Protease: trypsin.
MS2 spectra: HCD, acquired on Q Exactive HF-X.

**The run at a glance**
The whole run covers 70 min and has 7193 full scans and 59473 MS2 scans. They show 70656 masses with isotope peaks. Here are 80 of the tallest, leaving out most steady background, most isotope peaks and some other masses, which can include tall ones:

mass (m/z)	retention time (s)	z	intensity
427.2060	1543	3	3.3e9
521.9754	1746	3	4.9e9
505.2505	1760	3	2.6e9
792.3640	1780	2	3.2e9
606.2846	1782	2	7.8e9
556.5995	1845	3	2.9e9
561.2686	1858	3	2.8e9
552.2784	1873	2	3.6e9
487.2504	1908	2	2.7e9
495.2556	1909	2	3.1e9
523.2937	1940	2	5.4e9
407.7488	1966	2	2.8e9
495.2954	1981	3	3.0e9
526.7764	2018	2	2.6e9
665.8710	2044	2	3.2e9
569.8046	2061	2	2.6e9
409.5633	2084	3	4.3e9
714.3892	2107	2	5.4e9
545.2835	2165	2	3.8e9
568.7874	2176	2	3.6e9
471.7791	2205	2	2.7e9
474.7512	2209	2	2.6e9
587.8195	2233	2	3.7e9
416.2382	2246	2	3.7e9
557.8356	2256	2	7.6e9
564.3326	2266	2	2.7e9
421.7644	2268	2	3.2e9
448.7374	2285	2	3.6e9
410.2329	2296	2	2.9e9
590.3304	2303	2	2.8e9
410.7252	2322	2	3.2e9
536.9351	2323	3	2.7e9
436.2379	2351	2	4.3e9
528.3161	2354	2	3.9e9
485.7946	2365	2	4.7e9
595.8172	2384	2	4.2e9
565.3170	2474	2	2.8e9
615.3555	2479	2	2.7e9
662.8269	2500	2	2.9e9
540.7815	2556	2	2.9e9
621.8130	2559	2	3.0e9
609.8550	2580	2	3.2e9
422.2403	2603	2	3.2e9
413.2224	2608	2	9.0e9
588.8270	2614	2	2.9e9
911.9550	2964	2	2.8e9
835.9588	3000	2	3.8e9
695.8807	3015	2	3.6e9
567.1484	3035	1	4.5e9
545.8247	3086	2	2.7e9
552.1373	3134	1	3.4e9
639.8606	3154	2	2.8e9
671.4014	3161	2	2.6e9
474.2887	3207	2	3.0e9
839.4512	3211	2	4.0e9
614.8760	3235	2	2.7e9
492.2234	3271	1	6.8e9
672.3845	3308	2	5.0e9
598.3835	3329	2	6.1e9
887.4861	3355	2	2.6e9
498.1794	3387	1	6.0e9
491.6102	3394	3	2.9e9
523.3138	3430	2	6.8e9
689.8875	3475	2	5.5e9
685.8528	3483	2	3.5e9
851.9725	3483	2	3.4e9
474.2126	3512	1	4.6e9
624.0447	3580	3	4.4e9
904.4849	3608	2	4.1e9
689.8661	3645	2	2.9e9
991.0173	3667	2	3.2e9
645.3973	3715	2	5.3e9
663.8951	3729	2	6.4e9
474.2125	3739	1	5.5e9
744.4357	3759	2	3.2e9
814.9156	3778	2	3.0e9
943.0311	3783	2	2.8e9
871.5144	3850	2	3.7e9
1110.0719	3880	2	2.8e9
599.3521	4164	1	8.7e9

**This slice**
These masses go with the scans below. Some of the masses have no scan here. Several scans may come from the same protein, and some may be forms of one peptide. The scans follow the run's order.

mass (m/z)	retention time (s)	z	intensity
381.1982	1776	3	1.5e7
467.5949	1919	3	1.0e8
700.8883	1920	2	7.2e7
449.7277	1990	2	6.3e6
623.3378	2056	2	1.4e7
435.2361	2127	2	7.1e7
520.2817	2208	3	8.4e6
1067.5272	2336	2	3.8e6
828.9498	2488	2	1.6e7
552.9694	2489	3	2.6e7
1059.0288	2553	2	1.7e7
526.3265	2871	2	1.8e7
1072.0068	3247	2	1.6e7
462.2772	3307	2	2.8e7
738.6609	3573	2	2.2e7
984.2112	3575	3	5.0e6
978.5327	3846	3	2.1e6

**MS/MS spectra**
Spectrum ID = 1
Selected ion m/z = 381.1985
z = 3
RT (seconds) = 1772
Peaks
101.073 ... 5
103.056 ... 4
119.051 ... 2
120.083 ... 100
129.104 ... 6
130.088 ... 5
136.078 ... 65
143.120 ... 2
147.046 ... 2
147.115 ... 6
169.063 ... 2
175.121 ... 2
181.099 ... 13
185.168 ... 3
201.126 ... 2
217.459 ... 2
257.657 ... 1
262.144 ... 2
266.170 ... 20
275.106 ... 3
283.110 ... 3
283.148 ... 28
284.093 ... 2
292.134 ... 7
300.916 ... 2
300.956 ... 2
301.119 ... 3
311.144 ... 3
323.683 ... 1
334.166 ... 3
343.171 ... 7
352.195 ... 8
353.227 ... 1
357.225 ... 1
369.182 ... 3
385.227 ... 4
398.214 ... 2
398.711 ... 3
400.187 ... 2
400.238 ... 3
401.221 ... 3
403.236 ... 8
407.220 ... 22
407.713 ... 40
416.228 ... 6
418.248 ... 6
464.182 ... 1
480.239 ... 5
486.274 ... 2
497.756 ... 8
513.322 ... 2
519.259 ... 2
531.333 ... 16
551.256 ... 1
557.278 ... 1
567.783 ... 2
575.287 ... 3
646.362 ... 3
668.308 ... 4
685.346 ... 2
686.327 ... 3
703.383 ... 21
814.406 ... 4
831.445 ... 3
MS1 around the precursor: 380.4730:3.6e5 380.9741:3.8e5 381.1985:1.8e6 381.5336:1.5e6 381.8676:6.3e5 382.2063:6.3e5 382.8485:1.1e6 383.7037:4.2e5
Best candidate: FYQGDIRDK (0.99)
Interpreted peaks: 101.073 immonium Q, 120.083 immonium F, 129.104 y1-H2O, 130.088 y1-NH3, 136.078 immonium Y, 147.115 y1, 257.657 y4-NH3 2+, 262.144 y2, 266.170 y4 2+, 283.148 a2, 292.134 internal YQ, 301.119 internal QGD, 311.144 b2, 323.683 y5 2+, 352.195 y6 2+, 385.227 internal DIR, 400.238 y3-H2O, 401.221 y3-NH3, 407.220 y7-H2O 2+, 407.713 y7-NH3 2+, 416.228 y7 2+, 418.248 y3, 464.182 internal YQGD, 497.756 y8 2+, 513.322 y4-H2O, 531.333 y4, 646.362 y5, 703.383 y6, 831.445 y7

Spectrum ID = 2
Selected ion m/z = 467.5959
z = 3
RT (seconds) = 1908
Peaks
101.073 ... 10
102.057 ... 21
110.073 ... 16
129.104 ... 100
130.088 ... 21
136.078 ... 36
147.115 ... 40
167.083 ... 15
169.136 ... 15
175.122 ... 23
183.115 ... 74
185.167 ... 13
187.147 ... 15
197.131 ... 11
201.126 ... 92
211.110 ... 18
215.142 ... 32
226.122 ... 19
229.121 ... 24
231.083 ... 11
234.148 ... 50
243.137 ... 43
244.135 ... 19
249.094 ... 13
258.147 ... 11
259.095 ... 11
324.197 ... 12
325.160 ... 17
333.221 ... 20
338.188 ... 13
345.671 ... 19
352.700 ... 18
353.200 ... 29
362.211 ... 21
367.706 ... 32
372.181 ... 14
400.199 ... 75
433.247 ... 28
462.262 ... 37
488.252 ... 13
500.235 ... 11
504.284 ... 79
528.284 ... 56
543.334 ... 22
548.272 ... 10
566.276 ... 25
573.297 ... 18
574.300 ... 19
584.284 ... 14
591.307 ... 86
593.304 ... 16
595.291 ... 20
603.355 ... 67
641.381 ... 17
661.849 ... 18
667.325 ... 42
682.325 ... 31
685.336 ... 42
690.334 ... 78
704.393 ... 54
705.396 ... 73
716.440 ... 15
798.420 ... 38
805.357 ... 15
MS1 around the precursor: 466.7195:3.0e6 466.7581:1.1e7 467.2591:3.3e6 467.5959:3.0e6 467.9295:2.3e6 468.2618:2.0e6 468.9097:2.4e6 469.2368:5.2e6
Best candidate: RAGDPSTLVAASQK (0.99)
Interpreted peaks: 101.073 immonium Q, 129.104 y1-H2O, 130.088 y1-NH3, 147.115 y1, 244.135 y5-NH3 2+, 258.147 y2-NH3, 362.211 y3, 400.199 b4, 433.247 y4, 504.284 y5, 566.276 b6-H2O, 584.284 b6, 603.355 y6, 667.325 b7-H2O, 685.336 b7, 716.440 y7, 798.420 b8

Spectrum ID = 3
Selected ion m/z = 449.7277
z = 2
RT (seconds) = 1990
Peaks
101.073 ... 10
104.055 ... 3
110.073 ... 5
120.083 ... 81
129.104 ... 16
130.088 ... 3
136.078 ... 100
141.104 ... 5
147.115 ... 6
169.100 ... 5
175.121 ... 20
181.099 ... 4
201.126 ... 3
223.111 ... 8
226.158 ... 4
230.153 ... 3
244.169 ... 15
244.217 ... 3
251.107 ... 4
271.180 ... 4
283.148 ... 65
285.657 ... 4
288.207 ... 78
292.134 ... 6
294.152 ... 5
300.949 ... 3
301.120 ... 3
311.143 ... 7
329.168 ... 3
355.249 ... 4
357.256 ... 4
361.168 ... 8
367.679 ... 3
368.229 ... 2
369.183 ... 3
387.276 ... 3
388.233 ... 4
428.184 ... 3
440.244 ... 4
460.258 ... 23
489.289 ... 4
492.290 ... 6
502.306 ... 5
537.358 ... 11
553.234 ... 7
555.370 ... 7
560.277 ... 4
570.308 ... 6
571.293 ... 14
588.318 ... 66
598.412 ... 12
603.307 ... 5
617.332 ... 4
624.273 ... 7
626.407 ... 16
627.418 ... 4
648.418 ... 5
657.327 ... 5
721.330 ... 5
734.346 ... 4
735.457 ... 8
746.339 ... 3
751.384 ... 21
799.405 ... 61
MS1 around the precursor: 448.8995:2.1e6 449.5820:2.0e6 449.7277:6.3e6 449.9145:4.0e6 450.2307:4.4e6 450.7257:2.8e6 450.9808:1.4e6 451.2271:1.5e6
Compared with scan 1, this peptide measures about 243.13 Da lighter. Recurring here: that scan's b2. Shifted by that mass: that scan's y4 to 288.207 (y2 here), y6 to 460.258 (y4 here), y7 to 588.318 (y5 here).
Best candidate: FYQGDIR (0.90)
Interpreted peaks: 101.073 immonium Q, 120.083 immonium F, 136.078 immonium Y, 175.121 y1, 271.180 y2-NH3, 283.148 a2, 285.657 y5-H2O 2+, 288.207 y2, 292.134 internal YQ, 301.120 internal QGD, 311.143 b2, 367.679 y6-NH3 2+, 460.258 y4, 570.308 y5-H2O, 571.293 y5-NH3, 588.318 y5, 751.384 y6
Looks chimeric with: RVVISAPASGDM(+15.99)K [z=3] - 147.115 y1, 294.152 y2, 355.249 b3, 553.234 y5, 555.370 b5, 624.273 y6, 626.407 b6, 721.330 y7

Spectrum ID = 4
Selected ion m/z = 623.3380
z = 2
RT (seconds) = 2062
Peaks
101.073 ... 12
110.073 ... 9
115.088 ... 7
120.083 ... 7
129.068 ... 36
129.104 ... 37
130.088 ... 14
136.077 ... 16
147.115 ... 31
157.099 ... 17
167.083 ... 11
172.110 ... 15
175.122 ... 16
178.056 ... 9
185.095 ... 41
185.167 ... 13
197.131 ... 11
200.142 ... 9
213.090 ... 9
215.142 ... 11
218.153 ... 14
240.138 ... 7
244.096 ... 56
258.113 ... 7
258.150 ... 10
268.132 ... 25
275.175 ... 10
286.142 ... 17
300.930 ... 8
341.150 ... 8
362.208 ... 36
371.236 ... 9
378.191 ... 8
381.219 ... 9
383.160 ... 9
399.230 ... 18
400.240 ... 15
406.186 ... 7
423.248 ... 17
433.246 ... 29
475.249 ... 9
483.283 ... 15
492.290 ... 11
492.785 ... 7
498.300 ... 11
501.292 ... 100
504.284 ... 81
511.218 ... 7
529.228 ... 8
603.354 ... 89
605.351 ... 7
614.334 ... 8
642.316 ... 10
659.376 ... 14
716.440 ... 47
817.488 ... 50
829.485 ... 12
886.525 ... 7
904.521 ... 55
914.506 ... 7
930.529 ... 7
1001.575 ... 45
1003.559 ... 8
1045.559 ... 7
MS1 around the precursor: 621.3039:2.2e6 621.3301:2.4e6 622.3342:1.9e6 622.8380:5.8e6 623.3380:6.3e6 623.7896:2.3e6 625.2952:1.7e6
Best candidate: AGDPSTLVAASQK isolated at M+1 (0.99)
Interpreted peaks: 101.073 a2, 129.068 b2, 129.104 y1-H2O, 130.088 y1-NH3, 147.115 y1, 157.099 internal PS-CO, 167.083 internal PS-H2O, 185.095 internal PS, 197.131 internal TL-H2O, 213.090 internal DP, 215.142 internal TL, 244.096 b3, 258.150 y2-NH3, 268.132 internal PST-H2O, 275.175 y2, 286.142 internal PST, 341.150 b4, 362.208 y3, 399.230 internal PSTL, 400.240 y8-H2O 2+, 433.246 y4, 492.290 y10-H2O 2+, 498.300 internal PSTLV, 501.292 y10 2+, 504.284 y5, 511.218 b6-H2O, 529.228 b6, 603.354 y6, 642.316 b7, 716.440 y7, 817.488 y8, 904.521 y9, 1001.575 y10

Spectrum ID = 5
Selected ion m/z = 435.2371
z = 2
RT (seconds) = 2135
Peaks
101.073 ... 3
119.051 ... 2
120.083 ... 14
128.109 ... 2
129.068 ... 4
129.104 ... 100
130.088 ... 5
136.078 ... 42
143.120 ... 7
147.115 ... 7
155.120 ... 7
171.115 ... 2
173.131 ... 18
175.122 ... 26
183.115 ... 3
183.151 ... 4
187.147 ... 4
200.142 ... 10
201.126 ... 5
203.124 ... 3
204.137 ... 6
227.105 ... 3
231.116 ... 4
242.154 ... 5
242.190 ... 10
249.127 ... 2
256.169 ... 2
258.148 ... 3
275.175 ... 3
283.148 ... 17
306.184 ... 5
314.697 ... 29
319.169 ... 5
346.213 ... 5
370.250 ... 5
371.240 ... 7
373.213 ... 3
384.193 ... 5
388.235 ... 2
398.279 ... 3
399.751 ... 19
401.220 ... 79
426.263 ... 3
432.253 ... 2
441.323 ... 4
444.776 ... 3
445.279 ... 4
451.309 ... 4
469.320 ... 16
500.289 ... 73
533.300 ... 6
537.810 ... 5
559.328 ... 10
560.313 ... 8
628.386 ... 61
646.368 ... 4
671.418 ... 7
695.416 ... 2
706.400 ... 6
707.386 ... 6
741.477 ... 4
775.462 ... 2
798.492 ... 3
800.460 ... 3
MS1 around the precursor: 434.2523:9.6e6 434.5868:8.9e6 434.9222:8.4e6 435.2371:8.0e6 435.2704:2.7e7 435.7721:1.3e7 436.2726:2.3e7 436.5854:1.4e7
Best candidate: YFNVAGAK (0.99)
Interpreted peaks: 120.083 immonium F, 129.104 y1-H2O, 130.088 y1-NH3, 136.078 immonium Y, 147.115 y1, 200.142 y2-H2O, 201.126 y2-NH3, 258.148 y3-NH3, 275.175 y3, 283.148 a2, 346.213 y4, 445.279 y5, 559.328 y6, 706.400 y7

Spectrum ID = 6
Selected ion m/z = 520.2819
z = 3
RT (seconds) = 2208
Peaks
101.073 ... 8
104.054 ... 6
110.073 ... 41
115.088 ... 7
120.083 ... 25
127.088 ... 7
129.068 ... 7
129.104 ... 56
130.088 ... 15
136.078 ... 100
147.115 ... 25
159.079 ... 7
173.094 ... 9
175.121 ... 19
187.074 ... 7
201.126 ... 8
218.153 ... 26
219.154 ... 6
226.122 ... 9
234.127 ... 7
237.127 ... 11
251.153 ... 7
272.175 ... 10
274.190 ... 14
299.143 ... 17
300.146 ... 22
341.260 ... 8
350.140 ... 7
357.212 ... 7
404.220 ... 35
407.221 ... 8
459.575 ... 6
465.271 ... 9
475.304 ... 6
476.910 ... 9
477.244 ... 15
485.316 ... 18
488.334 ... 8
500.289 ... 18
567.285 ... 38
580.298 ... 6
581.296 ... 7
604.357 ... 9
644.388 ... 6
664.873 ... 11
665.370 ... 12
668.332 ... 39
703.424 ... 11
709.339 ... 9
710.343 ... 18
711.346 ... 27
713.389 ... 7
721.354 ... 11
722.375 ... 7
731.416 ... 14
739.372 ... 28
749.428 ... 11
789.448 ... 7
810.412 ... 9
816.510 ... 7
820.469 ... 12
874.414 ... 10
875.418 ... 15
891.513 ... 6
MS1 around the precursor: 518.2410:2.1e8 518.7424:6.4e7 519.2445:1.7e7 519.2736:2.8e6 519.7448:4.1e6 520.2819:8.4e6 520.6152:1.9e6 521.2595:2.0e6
Best candidate: KIVFSSSAATYGEAK (0.99)
Interpreted peaks: 120.083 immonium F, 129.104 y1-H2O, 130.088 y1-NH3, 136.078 immonium Y, 147.115 y1, 159.079 internal SA, 173.094 internal AT, 187.074 internal GE, 201.126 y2-NH3, 218.153 y2, 341.260 b3, 350.140 internal YGE, 404.220 y4, 488.334 b4, 567.285 y5, 644.388 b6-H2O, 668.332 y6, 731.416 b7-H2O, 739.372 y7, 749.428 b7, 810.412 y8, 820.469 b8, 891.513 b9

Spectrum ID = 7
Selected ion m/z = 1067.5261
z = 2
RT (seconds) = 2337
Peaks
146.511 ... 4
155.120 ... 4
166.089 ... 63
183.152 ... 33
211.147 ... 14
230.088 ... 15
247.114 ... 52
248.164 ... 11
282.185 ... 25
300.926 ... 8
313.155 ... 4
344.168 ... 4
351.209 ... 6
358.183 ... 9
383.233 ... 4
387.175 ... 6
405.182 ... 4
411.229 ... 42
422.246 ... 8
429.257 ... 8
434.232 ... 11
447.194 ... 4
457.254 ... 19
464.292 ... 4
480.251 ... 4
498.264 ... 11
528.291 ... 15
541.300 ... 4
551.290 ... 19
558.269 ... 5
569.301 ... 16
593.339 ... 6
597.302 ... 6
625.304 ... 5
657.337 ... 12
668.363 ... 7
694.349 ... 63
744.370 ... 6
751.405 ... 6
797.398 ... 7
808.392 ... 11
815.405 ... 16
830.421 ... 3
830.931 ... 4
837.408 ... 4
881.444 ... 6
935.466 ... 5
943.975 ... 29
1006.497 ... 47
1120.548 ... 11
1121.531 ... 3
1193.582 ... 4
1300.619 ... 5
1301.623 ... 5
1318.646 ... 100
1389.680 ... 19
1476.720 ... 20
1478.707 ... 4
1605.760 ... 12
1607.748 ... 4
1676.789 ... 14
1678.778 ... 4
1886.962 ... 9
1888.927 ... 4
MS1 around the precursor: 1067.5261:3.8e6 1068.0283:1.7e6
Best candidate: VM(+15.99)PIAESAPTNPTNPYGETK isolated at M+1 (0.99)
Interpreted peaks: 183.152 internal PI-CO, 211.147 internal PI, 247.114 b2, 248.164 y2, 282.185 internal PIA, 313.155 internal PTN, 344.168 b3, 358.183 internal M(+15.99)PI, 411.229 internal PIAE, 429.257 a4, 434.232 y4, 447.194 internal PYGE, 457.254 b4, 464.292 b5-CH4SO, 498.264 internal PIAES, 528.291 b5, 569.301 internal PIAESA, 593.339 b6-CH4SO, 597.302 y5, 625.304 internal PTNPTN, 657.337 b6, 694.349 y6, 744.370 b7, 751.405 b8-CH4SO, 797.398 b8-H2O, 808.392 y7, 815.405 b8, 935.466 y18-NH3 2+, 943.975 y18 2+, 1006.497 y9, 1120.548 y10, 1301.623 y12-NH3, 1318.646 y12, 1389.680 y13, 1476.720 y14, 1605.760 y15, 1676.789 y16

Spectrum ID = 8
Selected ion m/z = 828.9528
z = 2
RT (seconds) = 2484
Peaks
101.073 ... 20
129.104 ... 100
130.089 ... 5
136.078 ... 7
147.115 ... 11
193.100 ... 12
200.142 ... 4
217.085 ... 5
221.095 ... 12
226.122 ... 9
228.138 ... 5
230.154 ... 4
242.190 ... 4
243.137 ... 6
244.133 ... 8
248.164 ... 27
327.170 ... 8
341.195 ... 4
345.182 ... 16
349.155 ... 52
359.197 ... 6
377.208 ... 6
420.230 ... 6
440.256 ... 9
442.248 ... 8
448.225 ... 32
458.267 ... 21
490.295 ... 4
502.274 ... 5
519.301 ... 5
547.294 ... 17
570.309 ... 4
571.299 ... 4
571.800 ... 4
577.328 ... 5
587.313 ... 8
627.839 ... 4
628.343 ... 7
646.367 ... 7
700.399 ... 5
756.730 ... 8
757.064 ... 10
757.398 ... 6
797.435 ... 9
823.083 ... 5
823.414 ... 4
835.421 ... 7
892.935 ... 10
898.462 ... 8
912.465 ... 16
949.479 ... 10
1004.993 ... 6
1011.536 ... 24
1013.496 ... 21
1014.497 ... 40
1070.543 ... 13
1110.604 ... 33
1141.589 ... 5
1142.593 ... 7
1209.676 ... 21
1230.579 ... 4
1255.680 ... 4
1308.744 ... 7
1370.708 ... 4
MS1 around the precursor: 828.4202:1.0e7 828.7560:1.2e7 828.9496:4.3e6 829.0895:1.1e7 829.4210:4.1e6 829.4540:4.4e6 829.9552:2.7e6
Best candidate: GYQVVVVDNLQTGHK (0.99)
Interpreted peaks: 101.073 immonium Q, 129.104 y1-H2O, 130.089 y1-NH3, 136.078 immonium Y, 147.115 y1, 193.100 a2, 221.095 b2, 341.195 y3, 349.155 b3, 420.230 a4, 442.248 y4, 448.225 b4, 519.301 a5, 547.294 b5, 570.309 y5, 646.367 b6, 797.435 y7, 912.465 y8, 1011.536 y9, 1110.604 y10, 1209.676 y11, 1308.744 y12
Looks chimeric with: TDKIEIDNNADLKDGTYSLETK [z=3] - 217.085 b2, 248.164 y2, 345.182 b3, 377.208 y3, 458.267 b4, 490.295 y4, 577.328 y5, 587.313 b5, 700.399 b6, 898.462 y8, 1013.496 y9, 1141.589 y10

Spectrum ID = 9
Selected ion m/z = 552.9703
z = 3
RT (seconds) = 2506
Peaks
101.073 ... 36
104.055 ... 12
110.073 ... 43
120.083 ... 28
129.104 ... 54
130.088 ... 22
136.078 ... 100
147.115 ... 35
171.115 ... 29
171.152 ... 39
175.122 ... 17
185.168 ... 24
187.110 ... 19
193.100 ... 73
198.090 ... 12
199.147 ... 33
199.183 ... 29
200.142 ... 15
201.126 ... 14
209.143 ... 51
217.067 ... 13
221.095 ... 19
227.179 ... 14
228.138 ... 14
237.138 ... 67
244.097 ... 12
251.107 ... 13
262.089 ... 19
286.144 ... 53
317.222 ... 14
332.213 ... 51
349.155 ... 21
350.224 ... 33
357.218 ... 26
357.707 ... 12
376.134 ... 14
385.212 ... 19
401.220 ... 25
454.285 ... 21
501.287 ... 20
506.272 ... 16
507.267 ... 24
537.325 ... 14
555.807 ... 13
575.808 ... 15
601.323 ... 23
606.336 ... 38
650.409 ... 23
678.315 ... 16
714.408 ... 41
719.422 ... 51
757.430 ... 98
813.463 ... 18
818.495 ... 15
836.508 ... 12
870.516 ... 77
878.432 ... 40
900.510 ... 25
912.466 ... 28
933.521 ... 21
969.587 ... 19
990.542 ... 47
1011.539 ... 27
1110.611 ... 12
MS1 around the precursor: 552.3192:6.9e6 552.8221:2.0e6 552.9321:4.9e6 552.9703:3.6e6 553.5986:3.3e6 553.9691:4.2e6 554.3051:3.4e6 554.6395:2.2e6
The same neutral mass as scan 8, at another charge and at about the same time. Recurring here: that scan's b2, b3, y1, y8, y9 and y10.
Best candidate: GYQVVVVDNLQTGHK (0.90)
Interpreted peaks: 101.073 immonium Q, 110.073 immonium H, 129.104 y1-H2O, 130.088 y1-NH3, 136.078 immonium Y, 147.115 y1, 193.100 a2, 221.095 b2, 349.155 b3, 506.272 y9 2+, 555.807 y10 2+, 912.466 y8, 1011.539 y9, 1110.611 y10
Looks chimeric with: M(+15.99)NNMSYSVLM(+15.99)HGLK [z=3] - 262.089 b2, 317.222 y3, 376.134 b3, 454.285 y4, 601.323 y5, 714.408 y6, 900.510 y8

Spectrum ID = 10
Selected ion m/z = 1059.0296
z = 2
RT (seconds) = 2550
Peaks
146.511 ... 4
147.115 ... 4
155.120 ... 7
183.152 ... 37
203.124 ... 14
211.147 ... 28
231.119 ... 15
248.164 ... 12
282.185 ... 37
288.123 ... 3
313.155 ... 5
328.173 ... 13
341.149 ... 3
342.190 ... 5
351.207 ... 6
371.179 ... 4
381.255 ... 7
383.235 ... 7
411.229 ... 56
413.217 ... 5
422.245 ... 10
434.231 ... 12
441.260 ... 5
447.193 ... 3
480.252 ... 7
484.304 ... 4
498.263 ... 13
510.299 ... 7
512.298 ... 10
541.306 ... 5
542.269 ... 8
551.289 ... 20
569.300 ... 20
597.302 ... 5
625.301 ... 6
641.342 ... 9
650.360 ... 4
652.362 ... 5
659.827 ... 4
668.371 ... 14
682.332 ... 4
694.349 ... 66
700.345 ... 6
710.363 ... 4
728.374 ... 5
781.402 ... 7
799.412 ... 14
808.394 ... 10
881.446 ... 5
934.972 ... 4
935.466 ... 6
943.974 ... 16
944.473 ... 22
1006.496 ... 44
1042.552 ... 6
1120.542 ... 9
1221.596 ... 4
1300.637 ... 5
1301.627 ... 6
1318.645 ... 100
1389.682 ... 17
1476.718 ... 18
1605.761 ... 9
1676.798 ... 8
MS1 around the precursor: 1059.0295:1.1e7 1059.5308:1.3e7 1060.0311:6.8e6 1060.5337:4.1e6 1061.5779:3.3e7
Best candidate: VMPIAESAPTNPTNPYGETK (0.99)
Interpreted peaks: 147.115 y1, 183.152 internal PI-CO, 203.124 a2, 211.147 internal PI, 231.119 b2, 248.164 y2, 282.185 internal PIA, 288.123 internal AES, 313.155 internal PTN, 328.173 b3, 342.190 internal MPI, 411.229 internal PIAE, 434.231 y4, 441.260 b4, 447.193 internal PYGE, 484.304 a5, 498.263 internal PIAES, 512.298 b5, 569.300 internal PIAESA, 625.301 internal PTNPTN, 641.342 b6, 659.827 y12 2+, 694.349 y6, 710.363 b7-H2O, 728.374 b7, 781.402 b8-H2O, 799.412 b8, 808.394 y7, 934.972 y18-H2O 2+, 935.466 y18-NH3 2+, 943.974 y18 2+, 944.473 y18 2+ iso1, 1006.496 y9, 1120.542 y10, 1221.596 y11, 1300.637 y12-H2O, 1301.627 y12-NH3, 1318.645 y12, 1389.682 y13, 1476.718 y14, 1605.761 y15, 1676.798 y16

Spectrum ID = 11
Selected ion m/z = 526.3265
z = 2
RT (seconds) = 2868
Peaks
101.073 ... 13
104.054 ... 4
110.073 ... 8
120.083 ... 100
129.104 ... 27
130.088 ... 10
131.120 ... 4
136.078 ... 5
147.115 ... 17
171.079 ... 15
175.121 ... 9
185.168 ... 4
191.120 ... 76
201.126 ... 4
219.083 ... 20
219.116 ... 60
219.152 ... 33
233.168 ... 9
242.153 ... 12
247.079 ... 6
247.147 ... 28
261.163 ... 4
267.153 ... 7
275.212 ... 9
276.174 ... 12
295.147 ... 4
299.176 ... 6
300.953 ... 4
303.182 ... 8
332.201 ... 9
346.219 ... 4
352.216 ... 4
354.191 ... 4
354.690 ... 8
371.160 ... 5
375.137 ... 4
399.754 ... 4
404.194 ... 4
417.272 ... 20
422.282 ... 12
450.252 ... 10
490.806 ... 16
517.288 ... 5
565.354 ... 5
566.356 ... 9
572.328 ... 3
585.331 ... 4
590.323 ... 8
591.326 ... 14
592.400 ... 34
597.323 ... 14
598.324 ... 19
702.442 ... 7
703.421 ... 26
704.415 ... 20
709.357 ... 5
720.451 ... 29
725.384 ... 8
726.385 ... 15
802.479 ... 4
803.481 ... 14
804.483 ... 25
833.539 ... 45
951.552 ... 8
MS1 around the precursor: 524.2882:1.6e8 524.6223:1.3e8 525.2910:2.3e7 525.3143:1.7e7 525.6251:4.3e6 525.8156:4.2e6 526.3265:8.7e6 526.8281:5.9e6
Best candidate: AFLQGIFKK (0.99)
Interpreted peaks: 101.073 immonium Q, 120.083 immonium F, 129.104 y1-H2O, 130.088 y1-NH3, 147.115 y1, 191.120 a2, 219.116 b2, 233.168 internal FL-CO, 242.153 internal LQ, 261.163 internal FL, 275.212 y2, 276.174 internal FK, 299.176 internal LQG, 332.201 b3, 352.216 y6-NH3 2+, 417.272 y7 2+, 422.282 y3, 490.806 y8 2+, 517.288 b5, 703.421 y6-NH3, 720.451 y6, 833.539 y7

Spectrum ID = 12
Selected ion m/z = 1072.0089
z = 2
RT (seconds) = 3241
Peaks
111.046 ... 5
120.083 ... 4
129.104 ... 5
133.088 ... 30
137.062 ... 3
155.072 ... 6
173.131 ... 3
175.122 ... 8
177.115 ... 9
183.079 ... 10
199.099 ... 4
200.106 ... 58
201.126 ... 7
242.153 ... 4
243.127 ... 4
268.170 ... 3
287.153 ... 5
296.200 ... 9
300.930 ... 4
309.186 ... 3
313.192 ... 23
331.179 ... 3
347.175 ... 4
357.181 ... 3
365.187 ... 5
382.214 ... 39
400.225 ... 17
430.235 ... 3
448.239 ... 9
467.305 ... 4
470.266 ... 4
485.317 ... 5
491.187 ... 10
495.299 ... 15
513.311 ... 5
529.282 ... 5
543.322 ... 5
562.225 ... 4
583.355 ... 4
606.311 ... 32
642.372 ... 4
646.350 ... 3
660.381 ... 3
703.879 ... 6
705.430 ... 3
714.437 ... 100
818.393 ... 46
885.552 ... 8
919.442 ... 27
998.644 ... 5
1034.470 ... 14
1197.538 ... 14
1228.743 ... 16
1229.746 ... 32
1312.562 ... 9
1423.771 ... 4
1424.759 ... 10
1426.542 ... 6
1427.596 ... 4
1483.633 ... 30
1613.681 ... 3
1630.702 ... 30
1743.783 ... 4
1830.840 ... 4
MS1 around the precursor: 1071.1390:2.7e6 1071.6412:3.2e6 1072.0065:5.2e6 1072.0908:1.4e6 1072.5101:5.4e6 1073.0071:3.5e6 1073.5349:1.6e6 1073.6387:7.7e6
Best candidate: AQLSIFGNDYDTPDGTC(+57.02)IR (0.99)
Interpreted peaks: 120.083 immonium F, 173.131 internal LS-CO, 175.122 y1, 183.079 b2-NH3, 200.106 b2, 201.126 internal LS, 242.153 internal QL, 313.192 b3, 382.214 b4-H2O, 400.225 b4, 448.239 y3, 485.317 a5, 495.299 b5-H2O, 513.311 b5, 606.311 y5, 642.372 b6-H2O, 660.381 b6, 818.393 y7, 919.442 y8, 1034.470 y9, 1197.538 y10, 1312.562 y11, 1483.633 y13, 1613.681 y14-NH3, 1630.702 y14, 1743.783 y15

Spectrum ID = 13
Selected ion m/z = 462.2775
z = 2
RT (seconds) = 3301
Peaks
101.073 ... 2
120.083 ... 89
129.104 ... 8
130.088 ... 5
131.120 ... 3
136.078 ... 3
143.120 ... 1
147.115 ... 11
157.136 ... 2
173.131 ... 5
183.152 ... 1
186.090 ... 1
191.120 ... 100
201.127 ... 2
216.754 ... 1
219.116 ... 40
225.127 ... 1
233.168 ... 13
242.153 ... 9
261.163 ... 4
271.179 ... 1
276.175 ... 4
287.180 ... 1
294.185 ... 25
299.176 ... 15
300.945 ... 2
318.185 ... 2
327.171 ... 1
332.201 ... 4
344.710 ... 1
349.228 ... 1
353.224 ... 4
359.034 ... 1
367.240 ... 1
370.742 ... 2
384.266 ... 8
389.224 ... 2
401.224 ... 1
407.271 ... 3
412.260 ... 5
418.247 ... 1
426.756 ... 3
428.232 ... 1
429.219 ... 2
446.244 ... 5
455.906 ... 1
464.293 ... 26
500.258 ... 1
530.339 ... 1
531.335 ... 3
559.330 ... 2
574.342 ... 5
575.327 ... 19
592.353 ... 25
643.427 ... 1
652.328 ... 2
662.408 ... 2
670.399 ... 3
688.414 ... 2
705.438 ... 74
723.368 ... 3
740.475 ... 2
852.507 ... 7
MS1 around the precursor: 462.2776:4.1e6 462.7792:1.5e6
Against scan 11, the neutral mass is about 128.10 Da lighter. Shared peaks include scan 11's b2, b3 and y1. Moved by the same mass, divided by the ion's charge: scan 11's y3 to 294.185 (y2 here), y6 to 592.353 (y5 here), y7 to 705.438 (y6 here), y7 2+ to 353.224 (y6 2+ here), y8 2+ to 426.756 (y7 2+ here).
Best candidate: AFLQGIFK (0.99)
Interpreted peaks: 101.073 immonium Q, 120.083 immonium F, 129.104 y1-H2O, 130.088 y1-NH3, 147.115 y1, 186.090 internal QG, 191.120 a2, 219.116 b2, 233.168 internal FL-CO, 242.153 internal LQ, 261.163 internal FL, 276.175 y2-H2O, 294.185 y2, 299.176 internal LQG, 318.185 internal GIF, 332.201 b3, 344.710 y6-NH3 2+, 353.224 y6 2+, 389.224 internal FLQ, 407.271 y3, 412.260 internal LQGI, 418.247 y7-NH3 2+, 426.756 y7 2+, 446.244 internal FLQG, 464.293 y4, 500.258 b5-NH3, 575.327 y5-NH3, 592.353 y5, 688.414 y6-NH3, 705.438 y6, 852.507 y7

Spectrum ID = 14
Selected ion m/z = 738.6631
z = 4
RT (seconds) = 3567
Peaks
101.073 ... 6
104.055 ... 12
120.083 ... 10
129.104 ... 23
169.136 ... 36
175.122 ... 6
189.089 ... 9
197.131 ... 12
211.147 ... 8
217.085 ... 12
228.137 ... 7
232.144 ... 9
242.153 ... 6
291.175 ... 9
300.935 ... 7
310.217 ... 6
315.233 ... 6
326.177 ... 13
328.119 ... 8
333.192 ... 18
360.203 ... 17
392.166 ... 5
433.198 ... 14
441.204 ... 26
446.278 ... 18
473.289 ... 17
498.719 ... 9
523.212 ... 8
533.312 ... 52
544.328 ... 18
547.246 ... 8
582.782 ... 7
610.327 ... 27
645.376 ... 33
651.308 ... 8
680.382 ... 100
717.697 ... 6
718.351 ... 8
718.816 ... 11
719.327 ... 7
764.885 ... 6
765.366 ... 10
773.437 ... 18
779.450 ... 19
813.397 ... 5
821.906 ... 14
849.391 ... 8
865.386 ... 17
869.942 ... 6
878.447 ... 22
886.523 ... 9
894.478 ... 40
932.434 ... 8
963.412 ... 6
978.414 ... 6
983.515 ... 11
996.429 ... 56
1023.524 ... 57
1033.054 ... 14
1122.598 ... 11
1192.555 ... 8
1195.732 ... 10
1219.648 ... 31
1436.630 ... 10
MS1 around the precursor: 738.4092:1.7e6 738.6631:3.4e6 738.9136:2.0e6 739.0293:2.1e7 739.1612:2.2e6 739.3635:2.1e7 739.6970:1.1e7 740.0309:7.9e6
Best candidate: INGQIGEDHTPETHLIPLVLQTALGQR isolated at M+1 (0.90)
Interpreted peaks: 101.073 immonium Q, 175.122 y1, 228.137 b2, 242.153 internal ALG, 310.217 internal PLV, 360.203 y3, 473.289 y4, 544.328 y5, 645.376 y6, 765.366 b14 2+, 773.437 y7, 813.397 b15-NH3 2+, 821.906 b15 2+, 869.942 b16-NH3 2+, 878.447 b16 2+, 886.523 y8, 983.515 b18 2+, 1033.054 b19 2+, 1195.732 y11

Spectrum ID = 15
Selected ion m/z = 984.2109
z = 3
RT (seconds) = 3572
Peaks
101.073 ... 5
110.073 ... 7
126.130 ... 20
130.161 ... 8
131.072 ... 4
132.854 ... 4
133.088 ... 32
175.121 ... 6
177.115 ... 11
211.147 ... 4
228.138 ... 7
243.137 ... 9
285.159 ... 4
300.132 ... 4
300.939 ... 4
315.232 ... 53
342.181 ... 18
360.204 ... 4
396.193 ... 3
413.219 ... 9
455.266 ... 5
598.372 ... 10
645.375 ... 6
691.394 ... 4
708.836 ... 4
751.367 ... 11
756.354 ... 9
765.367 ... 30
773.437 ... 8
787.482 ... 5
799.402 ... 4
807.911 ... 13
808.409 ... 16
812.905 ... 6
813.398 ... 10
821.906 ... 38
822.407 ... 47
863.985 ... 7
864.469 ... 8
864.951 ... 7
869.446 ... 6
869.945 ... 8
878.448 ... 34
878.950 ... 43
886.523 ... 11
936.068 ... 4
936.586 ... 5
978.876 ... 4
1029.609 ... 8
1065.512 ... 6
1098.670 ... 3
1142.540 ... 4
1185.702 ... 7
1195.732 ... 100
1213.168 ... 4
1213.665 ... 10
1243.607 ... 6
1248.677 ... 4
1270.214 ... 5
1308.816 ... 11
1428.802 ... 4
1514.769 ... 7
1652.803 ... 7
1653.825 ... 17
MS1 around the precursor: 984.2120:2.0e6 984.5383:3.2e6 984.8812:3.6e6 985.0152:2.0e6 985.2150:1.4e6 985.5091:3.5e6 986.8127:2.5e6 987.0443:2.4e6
Best candidate: INGQIGEDHTPETHLIPLVLQTALGQR (0.99)
Interpreted peaks: 101.073 immonium Q, 110.073 immonium H, 175.121 y1, 211.147 internal IP, 228.138 b2, 285.159 b3, 300.132 internal NGQ, 360.204 y3, 396.193 b4-NH3, 413.219 b4, 598.372 y11 2+, 645.375 y6, 756.354 b14-H2O 2+, 765.367 b14 2+, 773.437 y7, 812.905 b15-H2O 2+, 813.398 b15-NH3 2+, 821.906 b15 2+, 822.407 b15 2+ iso1, 869.446 b16-H2O 2+, 869.945 b16-H2O 2+ iso1, 878.448 b16 2+, 878.950 b16 2+ iso1, 886.523 y8, 1065.512 b10, 1098.670 y10, 1195.732 y11, 1213.168 y22 2+, 1213.665 y22 2+ iso1, 1308.816 y12

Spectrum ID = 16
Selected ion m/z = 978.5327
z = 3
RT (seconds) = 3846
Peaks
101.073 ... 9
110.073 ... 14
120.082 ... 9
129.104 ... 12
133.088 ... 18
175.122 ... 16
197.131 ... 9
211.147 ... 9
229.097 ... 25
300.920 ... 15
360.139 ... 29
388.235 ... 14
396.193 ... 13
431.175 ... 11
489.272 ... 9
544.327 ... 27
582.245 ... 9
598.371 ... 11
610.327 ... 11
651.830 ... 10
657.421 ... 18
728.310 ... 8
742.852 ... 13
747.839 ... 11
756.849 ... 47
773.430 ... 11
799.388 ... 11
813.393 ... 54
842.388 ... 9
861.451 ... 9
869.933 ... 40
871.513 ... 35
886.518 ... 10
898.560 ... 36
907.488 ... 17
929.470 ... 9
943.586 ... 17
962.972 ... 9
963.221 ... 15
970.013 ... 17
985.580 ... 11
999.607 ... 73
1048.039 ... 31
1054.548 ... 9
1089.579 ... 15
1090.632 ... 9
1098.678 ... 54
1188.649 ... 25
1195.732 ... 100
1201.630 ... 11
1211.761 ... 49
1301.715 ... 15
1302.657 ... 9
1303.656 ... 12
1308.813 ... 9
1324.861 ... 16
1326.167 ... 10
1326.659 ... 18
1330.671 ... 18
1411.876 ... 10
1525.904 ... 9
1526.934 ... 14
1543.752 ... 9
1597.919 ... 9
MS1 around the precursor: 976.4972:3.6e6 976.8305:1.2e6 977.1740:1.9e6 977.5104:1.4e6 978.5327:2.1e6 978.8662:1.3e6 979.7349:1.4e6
Best candidate: IN(-17.03)GQIGEDHTPETHLIPLVLQTALGQR (0.25); or INGQ(-17.03)IGEDHTPETHLIPLVLQTALGQR (0.10); or something unlisted (0.65)
Localization is not certain.
Interpreted peaks for the leading candidate: 101.073 immonium Q, 110.073 immonium H, 175.122 y1, 396.193 b4, 544.327 y5, 598.371 y11 2+, 747.839 b14-H2O 2+, 756.849 b14 2+, 773.430 y7, 813.393 b15 2+, 869.933 b16 2+, 886.518 y8, 1098.678 y10, 1195.732 y11, 1308.813 y12

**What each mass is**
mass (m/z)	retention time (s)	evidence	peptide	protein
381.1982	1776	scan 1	FYQGDIRDK	galE
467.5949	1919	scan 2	RAGDPSTLVAASQK	galE
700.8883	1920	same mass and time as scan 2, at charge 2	RAGDPSTLVAASQK	galE
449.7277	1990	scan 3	FYQGDIR	galE
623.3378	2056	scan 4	AGDPSTLVAASQK isolated at M+1	galE
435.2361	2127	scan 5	YFNVAGAK	galE
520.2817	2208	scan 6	KIVFSSSAATYGEAK	galE
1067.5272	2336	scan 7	VM(+15.99)PIAESAPTNPTNPYGETK isolated at M+1	galE
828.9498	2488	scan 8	GYQVVVVDNLQTGHK	galE
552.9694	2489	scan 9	GYQVVVVDNLQTGHK	galE
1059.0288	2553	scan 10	VMPIAESAPTNPTNPYGETK	galE
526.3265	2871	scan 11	AFLQGIFKK	galE
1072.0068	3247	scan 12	AQLSIFGNDYDTPDGTC(+57.02)IR	galE
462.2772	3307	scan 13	AFLQGIFK	galE
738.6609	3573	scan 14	INGQIGEDHTPETHLIPLVLQTALGQR isolated at M+1	galE
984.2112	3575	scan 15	INGQIGEDHTPETHLIPLVLQTALGQR	galE
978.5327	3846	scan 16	IN(-17.03)GQIGEDHTPETHLIPLVLQTALGQR (only a guess)	galE, if the peptide is right

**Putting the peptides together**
- Scans 1, 2, 3, 4, 5, 6, 7, 8, 9, 10, 11, 12, 13, 14 and 15: 12 peptides of UDP-glucose 4-epimerase (galE, A0A5F0N5P3). These scans cover residues 24-38, 47-64, 111-145, 168-221 and 282-295 of its 329 residues. Scan 16 may belong here too.